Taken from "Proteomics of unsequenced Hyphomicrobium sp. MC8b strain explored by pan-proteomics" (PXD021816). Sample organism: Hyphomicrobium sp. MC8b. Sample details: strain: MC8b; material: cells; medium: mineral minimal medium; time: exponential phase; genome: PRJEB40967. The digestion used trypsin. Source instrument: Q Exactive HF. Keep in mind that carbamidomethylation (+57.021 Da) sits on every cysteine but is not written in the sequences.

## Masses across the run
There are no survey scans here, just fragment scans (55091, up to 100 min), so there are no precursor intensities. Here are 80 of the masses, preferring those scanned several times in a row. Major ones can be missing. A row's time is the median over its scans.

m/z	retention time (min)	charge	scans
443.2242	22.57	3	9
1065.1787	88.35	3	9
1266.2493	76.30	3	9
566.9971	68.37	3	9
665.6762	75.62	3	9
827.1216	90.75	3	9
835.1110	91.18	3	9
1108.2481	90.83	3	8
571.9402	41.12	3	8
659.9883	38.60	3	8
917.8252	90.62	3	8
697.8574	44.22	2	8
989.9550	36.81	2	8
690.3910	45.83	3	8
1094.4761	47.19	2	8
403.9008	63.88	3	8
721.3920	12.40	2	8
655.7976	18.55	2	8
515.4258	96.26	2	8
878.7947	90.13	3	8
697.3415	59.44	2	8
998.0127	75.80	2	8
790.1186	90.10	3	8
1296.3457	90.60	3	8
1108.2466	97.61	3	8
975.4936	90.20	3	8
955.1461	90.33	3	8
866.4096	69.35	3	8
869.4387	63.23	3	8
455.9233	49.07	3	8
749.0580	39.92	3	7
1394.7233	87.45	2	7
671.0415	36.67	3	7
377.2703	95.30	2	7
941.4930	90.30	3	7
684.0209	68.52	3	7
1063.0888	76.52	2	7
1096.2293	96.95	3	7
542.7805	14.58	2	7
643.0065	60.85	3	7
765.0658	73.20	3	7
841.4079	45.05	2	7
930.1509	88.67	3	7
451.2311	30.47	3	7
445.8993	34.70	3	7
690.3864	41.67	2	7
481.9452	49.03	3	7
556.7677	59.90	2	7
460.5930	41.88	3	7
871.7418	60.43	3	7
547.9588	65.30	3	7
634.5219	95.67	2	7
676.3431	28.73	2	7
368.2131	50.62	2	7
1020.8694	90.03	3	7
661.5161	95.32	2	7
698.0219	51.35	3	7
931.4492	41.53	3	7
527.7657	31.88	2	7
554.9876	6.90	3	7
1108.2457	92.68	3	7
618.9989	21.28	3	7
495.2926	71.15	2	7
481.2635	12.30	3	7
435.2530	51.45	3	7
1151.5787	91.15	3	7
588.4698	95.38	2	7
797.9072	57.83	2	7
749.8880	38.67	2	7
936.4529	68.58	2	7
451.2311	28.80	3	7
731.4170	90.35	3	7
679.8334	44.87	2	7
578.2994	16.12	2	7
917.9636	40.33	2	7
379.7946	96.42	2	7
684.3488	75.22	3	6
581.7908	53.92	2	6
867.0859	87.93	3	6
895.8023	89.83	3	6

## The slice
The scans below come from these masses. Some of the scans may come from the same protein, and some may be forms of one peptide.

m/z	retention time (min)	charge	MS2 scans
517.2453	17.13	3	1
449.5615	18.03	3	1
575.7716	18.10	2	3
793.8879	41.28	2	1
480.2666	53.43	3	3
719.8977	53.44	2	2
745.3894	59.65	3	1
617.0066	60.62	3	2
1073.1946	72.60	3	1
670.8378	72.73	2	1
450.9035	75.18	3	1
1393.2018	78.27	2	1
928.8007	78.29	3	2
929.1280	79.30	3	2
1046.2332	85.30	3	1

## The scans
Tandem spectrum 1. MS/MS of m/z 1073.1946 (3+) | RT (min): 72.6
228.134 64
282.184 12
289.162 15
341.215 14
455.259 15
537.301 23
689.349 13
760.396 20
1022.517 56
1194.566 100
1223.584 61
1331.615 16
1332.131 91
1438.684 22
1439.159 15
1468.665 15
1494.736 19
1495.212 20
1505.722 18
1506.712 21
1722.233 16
Interpreted peaks: nothing assigned
Hits: unassigned

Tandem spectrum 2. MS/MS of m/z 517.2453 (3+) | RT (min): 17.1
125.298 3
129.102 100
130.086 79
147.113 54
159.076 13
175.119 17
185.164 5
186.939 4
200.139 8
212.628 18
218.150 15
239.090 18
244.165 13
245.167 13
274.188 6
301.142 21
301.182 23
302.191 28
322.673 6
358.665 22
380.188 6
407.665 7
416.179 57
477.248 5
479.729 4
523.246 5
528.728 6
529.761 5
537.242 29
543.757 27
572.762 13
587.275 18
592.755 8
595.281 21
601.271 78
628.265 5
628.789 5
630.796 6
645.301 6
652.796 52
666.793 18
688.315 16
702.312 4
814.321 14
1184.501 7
Interpreted peaks:
  147.11 y1 +K
  218.15 y2 +A
  477.25 y5 +AGM
  358.67 b6++
  416.18 b7++ +D
  537.24 b9++ +LE
  572.76 b10++ +A
  601.27 b11++ +G
  666.79 b12++ +M
  702.31 b13++ +A
  129.10 y1-H2O
  130.09 y1-NH3
  200.14 y2-H2O
  645.30 y11-NH3++
  814.32 b7-NH3
  407.67 b7-NH3++
  528.73 b9-NH3++
  1184.50 b11-NH3
  592.76 b11-NH3++
  159.08 a2
Hits:
* DAGRRCDLEAGMAK | very high

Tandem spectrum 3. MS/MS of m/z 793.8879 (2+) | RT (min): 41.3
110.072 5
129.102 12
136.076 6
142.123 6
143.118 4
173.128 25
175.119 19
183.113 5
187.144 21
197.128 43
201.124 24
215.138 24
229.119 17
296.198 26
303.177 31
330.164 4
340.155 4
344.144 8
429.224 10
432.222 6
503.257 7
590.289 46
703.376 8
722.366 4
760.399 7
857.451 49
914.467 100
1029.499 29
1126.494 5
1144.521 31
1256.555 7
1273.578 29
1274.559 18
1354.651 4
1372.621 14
Interpreted peaks:
  175.12 y1 +R
  303.18 y2 +Q
  432.22 y3 +E
  503.26 y4 +A
  590.29 y5 +S
  703.38 y6 +L
  760.40 y7 +G
  857.45 y8 +P
  429.22 y8++
  914.47 y9 +G
  1029.50 y10 +D
  1144.52 y11 +D
  1273.58 y12 +E
  1372.62 y13 +V
  215.14 b2 +LT
  1126.49 y11-H2O
  1256.56 y12-NH3
  197.13 b2-H2O
  296.20 b3-H2O
  187.14 a2
  173.13 TV-CO internal
  183.11 TV-H2O internal
  201.12 TV internal
  229.12 VE internal
  330.16 TVE internal
  344.14 VED internal
Hits:
* LTVEDDGPGLSAEQR | very high

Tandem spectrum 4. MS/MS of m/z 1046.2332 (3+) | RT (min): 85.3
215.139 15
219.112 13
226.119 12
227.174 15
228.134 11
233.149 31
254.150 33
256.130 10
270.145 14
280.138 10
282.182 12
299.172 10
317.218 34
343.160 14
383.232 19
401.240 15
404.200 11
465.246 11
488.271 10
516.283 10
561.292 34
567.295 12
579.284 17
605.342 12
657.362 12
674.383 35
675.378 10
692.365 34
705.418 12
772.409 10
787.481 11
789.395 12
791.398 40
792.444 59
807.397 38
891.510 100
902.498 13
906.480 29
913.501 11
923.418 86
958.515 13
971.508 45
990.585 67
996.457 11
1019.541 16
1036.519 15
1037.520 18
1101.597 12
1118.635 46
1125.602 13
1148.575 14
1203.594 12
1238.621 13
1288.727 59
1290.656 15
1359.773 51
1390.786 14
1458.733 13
Interpreted peaks: nothing assigned
Hits: not identified

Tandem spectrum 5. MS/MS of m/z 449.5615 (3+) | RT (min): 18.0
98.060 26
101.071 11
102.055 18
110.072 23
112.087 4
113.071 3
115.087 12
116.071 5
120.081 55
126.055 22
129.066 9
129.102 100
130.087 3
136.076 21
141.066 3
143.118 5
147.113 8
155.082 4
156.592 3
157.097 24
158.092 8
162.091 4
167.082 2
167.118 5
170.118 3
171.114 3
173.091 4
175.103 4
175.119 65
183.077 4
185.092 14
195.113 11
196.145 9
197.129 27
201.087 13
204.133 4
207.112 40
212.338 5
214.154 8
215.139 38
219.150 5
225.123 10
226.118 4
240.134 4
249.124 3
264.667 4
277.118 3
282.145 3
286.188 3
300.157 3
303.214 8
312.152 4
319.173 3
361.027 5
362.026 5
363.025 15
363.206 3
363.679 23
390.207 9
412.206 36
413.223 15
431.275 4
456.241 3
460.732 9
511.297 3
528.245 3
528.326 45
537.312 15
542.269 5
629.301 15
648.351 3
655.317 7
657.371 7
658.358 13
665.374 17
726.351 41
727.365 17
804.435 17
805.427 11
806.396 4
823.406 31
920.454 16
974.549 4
Interpreted peaks: nothing assigned
Hits: unknown

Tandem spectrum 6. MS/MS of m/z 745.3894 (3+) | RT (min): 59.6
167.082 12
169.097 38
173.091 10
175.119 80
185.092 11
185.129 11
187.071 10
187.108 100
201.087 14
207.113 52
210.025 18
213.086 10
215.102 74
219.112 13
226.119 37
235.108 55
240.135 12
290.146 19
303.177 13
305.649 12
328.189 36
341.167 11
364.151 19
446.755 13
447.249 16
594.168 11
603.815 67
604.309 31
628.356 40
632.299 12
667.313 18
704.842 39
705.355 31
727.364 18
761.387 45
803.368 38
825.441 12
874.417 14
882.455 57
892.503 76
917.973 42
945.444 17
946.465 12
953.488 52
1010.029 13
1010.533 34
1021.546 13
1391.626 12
Interpreted peaks: nothing assigned
Hits: unassigned

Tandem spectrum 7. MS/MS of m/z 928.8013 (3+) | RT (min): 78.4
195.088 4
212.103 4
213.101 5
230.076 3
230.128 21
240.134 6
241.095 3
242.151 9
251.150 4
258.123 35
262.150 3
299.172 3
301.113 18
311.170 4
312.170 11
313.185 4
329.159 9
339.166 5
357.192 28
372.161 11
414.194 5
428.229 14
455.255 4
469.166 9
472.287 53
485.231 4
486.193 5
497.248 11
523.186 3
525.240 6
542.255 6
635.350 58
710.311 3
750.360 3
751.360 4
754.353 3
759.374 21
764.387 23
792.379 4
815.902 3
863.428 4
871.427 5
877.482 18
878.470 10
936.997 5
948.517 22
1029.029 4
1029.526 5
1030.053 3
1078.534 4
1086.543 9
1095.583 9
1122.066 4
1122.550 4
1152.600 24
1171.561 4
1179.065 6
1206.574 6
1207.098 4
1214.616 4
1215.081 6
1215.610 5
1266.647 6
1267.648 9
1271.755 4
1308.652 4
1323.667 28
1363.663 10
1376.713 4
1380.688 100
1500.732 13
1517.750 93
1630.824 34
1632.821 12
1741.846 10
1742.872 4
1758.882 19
Interpreted peaks:
  262.15 y2 +SR
  472.29 y4 +PI
  635.35 y5 +Y
  764.39 y6 +E
  877.48 y7 +L
  948.52 y8 +A
  1095.58 y9 +F
  1152.60 y10 +G
  1266.65 y11 +N
  1323.67 y12 +G
  1380.69 y13 +G
  1517.75 y14 +H
  759.37 y14++
  1630.82 y15 +I
  1758.88 y16 +Q
  1029.03 y19++ +NAL
  1086.54 y20++ +D
  1122.07 y21++ +A
  1214.62 y23++ +AN
  357.19 b3 +VAW
  428.23 b4 +A
  1267.65 b12
  455.26 y4-NH3
  1363.66 y13-NH3
  1741.85 y16-NH3
  871.43 y16-NH3++
  525.24 b5-NH3
  1500.73 b15-H2O
  751.36 b15-NH3++
  195.09 HG internal
  230.08 DN internal
  230.13 AW-CO internal
  242.15 LQ internal
  251.15 IH internal
  258.12 AW internal
  299.17 NAL internal
  301.11 NAD internal
  313.19 ALQ internal
  329.16 AWA internal
  414.19 DNAL internal
  1029.53 y19++ M+1
Hits:
* VAWANADNALQIHGGNGFALEYPISR | very high

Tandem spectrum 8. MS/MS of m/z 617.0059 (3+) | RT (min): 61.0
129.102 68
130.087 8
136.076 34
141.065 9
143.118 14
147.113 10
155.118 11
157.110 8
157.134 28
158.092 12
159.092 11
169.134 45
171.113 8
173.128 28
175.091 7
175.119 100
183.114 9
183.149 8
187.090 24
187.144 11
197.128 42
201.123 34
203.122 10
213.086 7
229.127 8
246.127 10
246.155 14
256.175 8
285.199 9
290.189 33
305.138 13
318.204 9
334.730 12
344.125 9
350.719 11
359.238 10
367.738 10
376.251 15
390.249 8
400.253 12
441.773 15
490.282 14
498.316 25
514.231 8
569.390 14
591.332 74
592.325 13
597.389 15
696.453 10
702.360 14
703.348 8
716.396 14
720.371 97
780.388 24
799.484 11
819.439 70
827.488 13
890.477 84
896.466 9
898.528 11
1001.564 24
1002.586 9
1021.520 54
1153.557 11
Interpreted peaks:
  175.12 y1 +R
  246.16 y2 +A
  359.24 y3 +I
  490.28 y4 +M
  591.33 y5 +T
  720.37 y6 +E
  819.44 y7 +V
  890.48 y8 +A
  1021.52 y9 +M
  256.18 b2 +VR
  498.32 b4 +NK
  597.39 b5 +V
  696.45 b6 +V
  827.49 b7 +M
  157.11 y1-H2O
  158.09 y1-NH3
  229.13 y2-NH3
  702.36 y6-H2O
  703.35 y6-NH3
  290.19 b5-H2O++
  569.39 a5
  143.12 AV-CO internal
  171.11 AV internal
Hits:
* VRNKVVMMAVETMIAR via the M+1 peak | very high

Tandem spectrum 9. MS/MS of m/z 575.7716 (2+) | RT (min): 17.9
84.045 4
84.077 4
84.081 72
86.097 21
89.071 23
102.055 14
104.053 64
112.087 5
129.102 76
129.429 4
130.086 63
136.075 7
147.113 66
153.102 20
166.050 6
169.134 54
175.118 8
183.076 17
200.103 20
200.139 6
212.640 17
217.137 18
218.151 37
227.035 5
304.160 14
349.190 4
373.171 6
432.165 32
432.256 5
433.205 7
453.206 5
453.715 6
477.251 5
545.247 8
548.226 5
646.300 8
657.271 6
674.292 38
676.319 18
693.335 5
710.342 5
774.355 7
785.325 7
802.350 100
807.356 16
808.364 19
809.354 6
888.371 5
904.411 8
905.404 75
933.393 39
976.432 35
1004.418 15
Against scan 2, the neutral mass is about 399.19 Da lighter. The peaks in common include that scan's y1, y2 and y5. Moved by the same mass, divided by the ion's charge: that scan's b10++ to 373.17 (b6++ here).
Interpreted peaks:
  147.11 y1 +K
  218.15 y2 +A
  349.19 y3 +M
  477.25 y5 +AG
  432.17 b3 +RCD
  545.25 b4 +L
  674.29 b5 +E
  373.17 b6++ +A
  802.35 b7 +G
  933.39 b8 +M
  1004.42 b9 +A
  129.10 y1-H2O
  130.09 y1-NH3
  200.14 y2-H2O
  976.43 y9-H2O
  657.27 b5-NH3
  785.33 b7-NH3
  646.30 a5
  774.36 a7
  84.05 imm(E-H2O)
  84.08 imm(K-NH3)
  86.10 imm(L/I)
  102.06 imm(E)
  104.05 imm(M)
  112.09 imm(R-NH3)
Hits:
* RCDLEAGMAK | very high

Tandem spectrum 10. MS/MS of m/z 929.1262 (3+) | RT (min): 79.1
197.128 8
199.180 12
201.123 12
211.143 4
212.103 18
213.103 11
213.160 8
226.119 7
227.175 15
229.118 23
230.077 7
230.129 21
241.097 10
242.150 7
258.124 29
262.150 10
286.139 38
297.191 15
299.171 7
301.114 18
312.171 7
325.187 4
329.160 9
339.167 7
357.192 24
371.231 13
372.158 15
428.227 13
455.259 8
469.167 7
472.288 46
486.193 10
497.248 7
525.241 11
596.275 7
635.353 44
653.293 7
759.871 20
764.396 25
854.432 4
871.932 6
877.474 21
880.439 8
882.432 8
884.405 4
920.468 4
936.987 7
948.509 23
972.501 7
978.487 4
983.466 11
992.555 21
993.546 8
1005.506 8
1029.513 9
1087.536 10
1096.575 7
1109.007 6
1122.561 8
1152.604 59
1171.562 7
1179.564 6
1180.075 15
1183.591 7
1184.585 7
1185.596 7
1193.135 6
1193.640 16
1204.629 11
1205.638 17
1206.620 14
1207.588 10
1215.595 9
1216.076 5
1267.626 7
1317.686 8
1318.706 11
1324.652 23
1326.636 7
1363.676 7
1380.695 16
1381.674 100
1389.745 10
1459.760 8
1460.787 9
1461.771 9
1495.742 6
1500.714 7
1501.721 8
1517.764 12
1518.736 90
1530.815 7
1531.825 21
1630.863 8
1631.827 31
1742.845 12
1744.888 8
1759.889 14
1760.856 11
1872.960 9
Compared with scan 7, the neutral mass is about 0.97 Da heavier. Shared peaks include that scan's b12, y2, y4, y5, y6, y7, y8 and y10. Moved by the same mass, divided by the ion's charge: scan 7's y12 to 1324.65, y13 to 1381.67, y15 to 1631.83, y16 to 1759.89, y19++ to 1029.51.
Interpreted peaks:
  262.15 y2 +SR
  472.29 y4 +PI
  635.35 y5 +Y
  764.40 y6 +E
  877.47 y7 +L
  948.51 y8 +A
  1152.60 y10 +GF
  1324.65 y12 +GN(deam)
  1381.67 y13 +G
  1631.83 y15 +IH
  1759.89 y16 +Q
  880.44 y16++
  1872.96 y17 +L
  936.99 y17++
  972.50 y18++ +A
  1029.51 y19++ +N
  1122.56 y21++ +AD
  1179.56 y22++ +N
  357.19 b3 +VAW
  428.23 b4 +A
  1267.63 b12
  1518.74 b15 +HGG
  759.87 b15++
  455.26 y4-NH3
  1363.68 y13-H2O
  1742.85 y16-NH3
  871.93 y16-NH3++
  525.24 b5-NH3
  596.28 b6-NH3
  1500.71 b15-H2O
  1501.72 b15-NH3
  201.12 IS internal
  211.14 PI internal
  230.08 DN internal
  230.13 AW-CO internal
  242.15 LQ internal
  258.12 AW internal
  299.17 NAL internal
  301.11 NAD internal
  329.16 AWA internal
  1180.08 y22++ M+1
Hits:
* VAWANADNALQIHGGN(deam)GFALEYPISR | very high

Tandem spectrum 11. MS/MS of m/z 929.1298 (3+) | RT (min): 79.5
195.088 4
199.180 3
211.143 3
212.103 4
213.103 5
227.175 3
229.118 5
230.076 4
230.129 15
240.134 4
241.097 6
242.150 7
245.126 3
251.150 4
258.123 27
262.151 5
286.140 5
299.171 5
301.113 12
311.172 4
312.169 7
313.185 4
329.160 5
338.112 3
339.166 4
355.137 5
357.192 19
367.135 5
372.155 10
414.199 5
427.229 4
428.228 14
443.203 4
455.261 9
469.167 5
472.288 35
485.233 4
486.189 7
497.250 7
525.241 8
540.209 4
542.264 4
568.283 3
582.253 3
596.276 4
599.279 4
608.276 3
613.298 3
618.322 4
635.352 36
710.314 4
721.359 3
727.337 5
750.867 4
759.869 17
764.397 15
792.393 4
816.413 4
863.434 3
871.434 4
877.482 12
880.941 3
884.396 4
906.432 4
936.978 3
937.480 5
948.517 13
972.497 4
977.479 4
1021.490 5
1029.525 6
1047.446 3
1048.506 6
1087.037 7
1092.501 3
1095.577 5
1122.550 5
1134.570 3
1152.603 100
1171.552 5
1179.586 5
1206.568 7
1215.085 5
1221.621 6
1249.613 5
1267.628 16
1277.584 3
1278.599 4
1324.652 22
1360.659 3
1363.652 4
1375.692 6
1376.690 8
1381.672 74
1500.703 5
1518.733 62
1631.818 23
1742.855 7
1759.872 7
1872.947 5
The same precursor as scan 10 and at about the same time. The peaks in common include scan 10's y15, y16, y17, y17++, y18++, y19++, y21++ and y22++.
Interpreted peaks:
  262.15 y2 +SR
  472.29 y4 +PI
  635.35 y5 +Y
  764.40 y6 +E
  877.48 y7 +L
  948.52 y8 +A
  1095.58 y9 +F
  1152.60 y10 +G
  1324.65 y12 +GN(deam)
  1381.67 y13 +G
  1631.82 y15 +IH
  816.41 y15++
  1759.87 y16 +Q
  1872.95 y17 +L
  936.98 y17++
  972.50 y18++ +A
  1029.53 y19++ +N
  1087.04 y20++ +D
  1122.55 y21++ +A
  1179.59 y22++ +N
  1215.09 y23++ +A
  357.19 b3 +VAW
  428.23 b4 +A
  542.26 b5 +N
  613.30 b6 +A
  1267.63 b12
  1518.73 b15 +HGG
  759.87 b15++
  245.13 y2-NH3
  455.26 y4-NH3
  618.32 y5-NH3
  568.28 y10-NH3++
  1363.65 y13-H2O
  1500.70 y14-H2O
  1742.86 y16-NH3
  871.43 y16-H2O++
  1206.57 y23-NH3++
  525.24 b5-NH3
  596.28 b6-NH3
  710.31 b7-H2O
  1249.61 b12-H2O
  750.87 b15-H2O++
  195.09 HG internal
  211.14 PI internal
  230.08 DN internal
  230.13 AW-CO internal
  242.15 LQ internal
  251.15 IH internal
  258.12 AW internal
  299.17 NAL internal
  301.11 NAD internal
  313.19 ALQ internal
  329.16 AWA internal
  367.14 HGGN(deam) internal
  414.20 DNAL internal
  427.23 NALQ internal
  443.20 AWAN internal
  937.48 y17++ M+1
Hits:
* VAWANADNALQIHGGN(deam)GFALEYPISR | very high

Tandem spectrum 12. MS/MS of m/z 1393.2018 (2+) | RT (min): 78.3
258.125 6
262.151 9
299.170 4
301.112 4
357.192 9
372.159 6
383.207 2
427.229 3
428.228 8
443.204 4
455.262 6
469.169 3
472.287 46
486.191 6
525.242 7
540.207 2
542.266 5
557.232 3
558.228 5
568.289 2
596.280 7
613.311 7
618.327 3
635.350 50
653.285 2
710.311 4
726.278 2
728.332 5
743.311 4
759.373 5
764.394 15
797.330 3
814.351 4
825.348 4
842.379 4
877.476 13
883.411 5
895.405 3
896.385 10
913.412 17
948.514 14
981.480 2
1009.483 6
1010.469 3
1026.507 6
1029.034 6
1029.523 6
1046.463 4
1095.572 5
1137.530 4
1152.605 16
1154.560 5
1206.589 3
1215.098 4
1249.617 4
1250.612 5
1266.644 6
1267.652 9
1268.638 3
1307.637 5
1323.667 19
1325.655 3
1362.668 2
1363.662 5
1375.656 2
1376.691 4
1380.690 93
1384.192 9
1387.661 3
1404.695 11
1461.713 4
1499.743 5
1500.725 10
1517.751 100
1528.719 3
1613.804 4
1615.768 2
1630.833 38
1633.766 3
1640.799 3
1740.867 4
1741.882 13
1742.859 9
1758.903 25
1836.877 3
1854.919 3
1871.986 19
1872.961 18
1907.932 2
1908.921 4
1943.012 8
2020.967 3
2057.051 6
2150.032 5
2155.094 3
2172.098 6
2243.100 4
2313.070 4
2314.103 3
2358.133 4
Interpreted peaks:
  262.15 y2 +SR
  472.29 y4 +PI
  635.35 y5 +Y
  764.39 y6 +E
  877.48 y7 +L
  948.51 y8 +A
  1095.57 y9 +F
  1152.61 y10 +G
  1266.64 y11 +N
  1323.67 y12 +G
  1380.69 y13 +G
  1517.75 y14 +H
  759.37 y14++
  1630.83 y15 +I
  1758.90 y16 +Q
  1871.99 y17 +L
  1943.01 y18 +A
  2057.05 y19 +N
  1029.03 y19++
  2172.10 y20 +D
  2243.10 y21 +A
  1307.64 y24++ +WAN
  357.19 b3 +VAW
  428.23 b4 +A
  542.27 b5 +N
  613.31 b6 +A
  728.33 b7 +D
  842.38 b8 +N
  913.41 b9 +A
  1026.51 b10 +L
  1154.56 b11 +Q
  1267.65 b12 +I
  1404.70 b13 +H
  1461.71 b14 +G
  1836.88 b18
  1907.93 b19 +A
  2020.97 b20 +L
  2150.03 b21 +E
  2313.07 b22 +Y
  455.26 y4-NH3
  618.33 y5-NH3
  1362.67 y13-H2O
  1363.66 y13-NH3
  1499.74 y14-H2O
  1613.80 y15-NH3
  1740.87 y16-H2O
  1741.88 y16-NH3
  1854.92 y17-NH3
  525.24 b5-NH3
  596.28 b6-NH3
  825.35 b8-NH3
  895.41 b9-H2O
  896.39 b9-NH3
  1009.48 b10-NH3
  1137.53 b11-NH3
  1249.62 b12-H2O
  1250.61 b12-NH3
  1387.66 b13-NH3
  1500.73 b15-H2O
  1615.77 b16-NH3
  1384.19 p-NH3++
  258.13 AW internal
  299.17 NAL internal
  301.11 NAD internal
  427.23 NALQ internal
  443.20 AWAN internal
  1908.92 b19 M+1
Hits:
* VAWANADNALQIHGGNGFALEYPISR via the M+1 peak | very high

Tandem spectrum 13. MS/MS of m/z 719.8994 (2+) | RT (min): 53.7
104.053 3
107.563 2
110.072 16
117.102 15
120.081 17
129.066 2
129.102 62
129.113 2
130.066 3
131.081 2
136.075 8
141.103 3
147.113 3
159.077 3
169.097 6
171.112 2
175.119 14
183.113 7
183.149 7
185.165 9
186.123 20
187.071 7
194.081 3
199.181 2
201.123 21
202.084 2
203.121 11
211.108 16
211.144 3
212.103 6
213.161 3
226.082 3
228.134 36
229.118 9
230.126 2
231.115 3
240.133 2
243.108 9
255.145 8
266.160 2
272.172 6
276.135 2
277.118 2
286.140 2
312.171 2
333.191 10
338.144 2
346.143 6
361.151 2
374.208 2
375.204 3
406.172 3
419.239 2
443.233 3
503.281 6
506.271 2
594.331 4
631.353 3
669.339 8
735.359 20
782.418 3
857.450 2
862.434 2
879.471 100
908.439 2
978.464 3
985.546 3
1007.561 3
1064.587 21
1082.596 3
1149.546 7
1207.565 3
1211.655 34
Interpreted peaks:
  175.12 y1 +R
  272.17 y2 +P
  419.24 y3 +F
  506.27 y4 +S
  669.34 y5 +Y
  782.42 y6 +I
  879.47 y7 +P
  1007.56 y8 +K
  1064.59 y9 +G
  1211.66 y10 +F
  228.13 b2 +VQ
  375.20 b3 +F
  255.15 y2-NH3
  211.11 b2-NH3
  183.15 PI-CO internal
  186.12 GK internal
  211.14 PI internal
  276.14 QF internal
  333.19 FGK internal
  374.21 PIY internal
  120.08 imm(F)
  129.11 imm(R)
  136.08 imm(Y)
Hits:
* VQFGKPIYSFPR | very high

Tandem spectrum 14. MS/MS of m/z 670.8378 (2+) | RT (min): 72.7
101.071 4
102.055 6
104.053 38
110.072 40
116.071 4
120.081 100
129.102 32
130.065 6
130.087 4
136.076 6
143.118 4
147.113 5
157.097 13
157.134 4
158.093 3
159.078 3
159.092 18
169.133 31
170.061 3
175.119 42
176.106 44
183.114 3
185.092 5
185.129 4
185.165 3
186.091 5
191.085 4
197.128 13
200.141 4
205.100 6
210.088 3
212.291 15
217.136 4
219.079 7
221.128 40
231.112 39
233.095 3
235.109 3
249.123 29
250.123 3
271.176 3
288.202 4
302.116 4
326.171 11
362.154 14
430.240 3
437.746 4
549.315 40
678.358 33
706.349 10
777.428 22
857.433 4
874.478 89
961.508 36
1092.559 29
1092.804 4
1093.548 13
Interpreted peaks: nothing assigned
Hits: no confident match

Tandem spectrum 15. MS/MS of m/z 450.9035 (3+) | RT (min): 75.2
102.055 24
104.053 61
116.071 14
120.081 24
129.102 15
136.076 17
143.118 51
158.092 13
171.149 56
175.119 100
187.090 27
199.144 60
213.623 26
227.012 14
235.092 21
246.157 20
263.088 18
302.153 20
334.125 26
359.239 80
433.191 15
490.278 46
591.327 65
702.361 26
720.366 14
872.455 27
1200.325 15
Interpreted peaks:
  175.12 y1 +R
  246.16 y2 +A
  359.24 y3 +I
  490.28 y4 +M
  591.33 y5 +T
  720.37 y6 +E
  199.14 b2 +VV
  158.09 y1-NH3
  702.36 y6-H2O
  872.46 y8-H2O
  171.15 a2
  235.09 MM-CO internal
  263.09 MM internal
  302.15 MAV internal
  334.13 MMA internal
  433.19 VMMA internal
  102.06 imm(E)
  104.05 imm(M)
Hits:
* VVMMAVETMIAR | very high

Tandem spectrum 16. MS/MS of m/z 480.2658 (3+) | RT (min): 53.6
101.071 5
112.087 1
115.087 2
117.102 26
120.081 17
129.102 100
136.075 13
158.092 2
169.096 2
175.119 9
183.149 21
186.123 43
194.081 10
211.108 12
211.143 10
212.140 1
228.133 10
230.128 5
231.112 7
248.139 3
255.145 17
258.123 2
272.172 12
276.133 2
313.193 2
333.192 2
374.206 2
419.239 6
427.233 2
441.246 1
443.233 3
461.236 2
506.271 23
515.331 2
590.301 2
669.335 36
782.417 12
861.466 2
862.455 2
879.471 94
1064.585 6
Same neutral mass as scan 13, at another charge and at about the same time. Shared peaks include that scan's y1, y2, y3, y4, y5, y6, y7 and y9.
Interpreted peaks:
  175.12 y1 +R
  272.17 y2 +P
  419.24 y3 +F
  506.27 y4 +S
  669.34 y5 +Y
  782.42 y6 +I
  879.47 y7 +P
  1064.59 y9 +GK
  228.13 b2 +VQ
  158.09 y1-NH3
  255.15 y2-NH3
  861.47 y7-H2O
  211.11 b2-NH3
  183.15 PI-CO internal
  186.12 GK internal
  211.14 PI internal
  248.14 QF-CO internal
  276.13 QF internal
  333.19 FGK internal
  374.21 PIY internal
  461.24 PIYS internal
  101.07 imm(Q)
  112.09 imm(R-NH3)
  120.08 imm(F)
  136.08 imm(Y)
Hits:
* VQFGKPIYSFPR | very high

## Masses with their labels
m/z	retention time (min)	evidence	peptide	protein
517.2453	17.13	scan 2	DAGRRCDLEAGMAK	Acyl-CoA dehydrogenase domain-containing protein (N0B796)
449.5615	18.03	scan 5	unknown	-
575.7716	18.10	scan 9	RCDLEAGMAK	Acyl-CoA dehydrogenase domain-containing protein (N0B796)
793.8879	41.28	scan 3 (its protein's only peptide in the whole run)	LTVEDDGPGLSAEQR	histidine kinase (A0A1I7NX17) (rests on one peptide)
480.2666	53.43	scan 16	VQFGKPIYSFPR	Acyl-CoA dehydrogenase domain-containing protein (N0B796)
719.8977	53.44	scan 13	VQFGKPIYSFPR	Acyl-CoA dehydrogenase domain-containing protein (N0B796)
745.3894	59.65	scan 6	unknown	-
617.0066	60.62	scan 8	VRNKVVMMAVETMIAR via the M+1 peak	Acyl-CoA dehydrogenase domain-containing protein (N0B796)
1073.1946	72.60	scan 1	unknown	-
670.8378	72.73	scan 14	unknown	-
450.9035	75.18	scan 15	VVMMAVETMIAR	Acyl-CoA dehydrogenase domain-containing protein (N0B796)
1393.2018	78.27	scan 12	VAWANADNALQIHGGNGFALEYPISR via the M+1 peak	Acyl-CoA dehydrogenase domain-containing protein (N0B796)
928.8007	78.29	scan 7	VAWANADNALQIHGGNGFALEYPISR	Acyl-CoA dehydrogenase domain-containing protein (N0B796)
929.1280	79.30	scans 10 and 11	VAWANADNALQIHGGN(deam)GFALEYPISR	Acyl-CoA dehydrogenase domain-containing protein (N0B796)
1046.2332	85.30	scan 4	unknown	-

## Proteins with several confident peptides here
- Scans 2, 7, 8, 9, 10, 11, 12, 13, 15 and 16: 6 peptides of Acyl-CoA dehydrogenase domain-containing protein (HYPDE_23628, N0B796, Hyphomicrobium denitrificans). These scans cover residues 446-473, 484-497 and 503-528 of its 559 residues.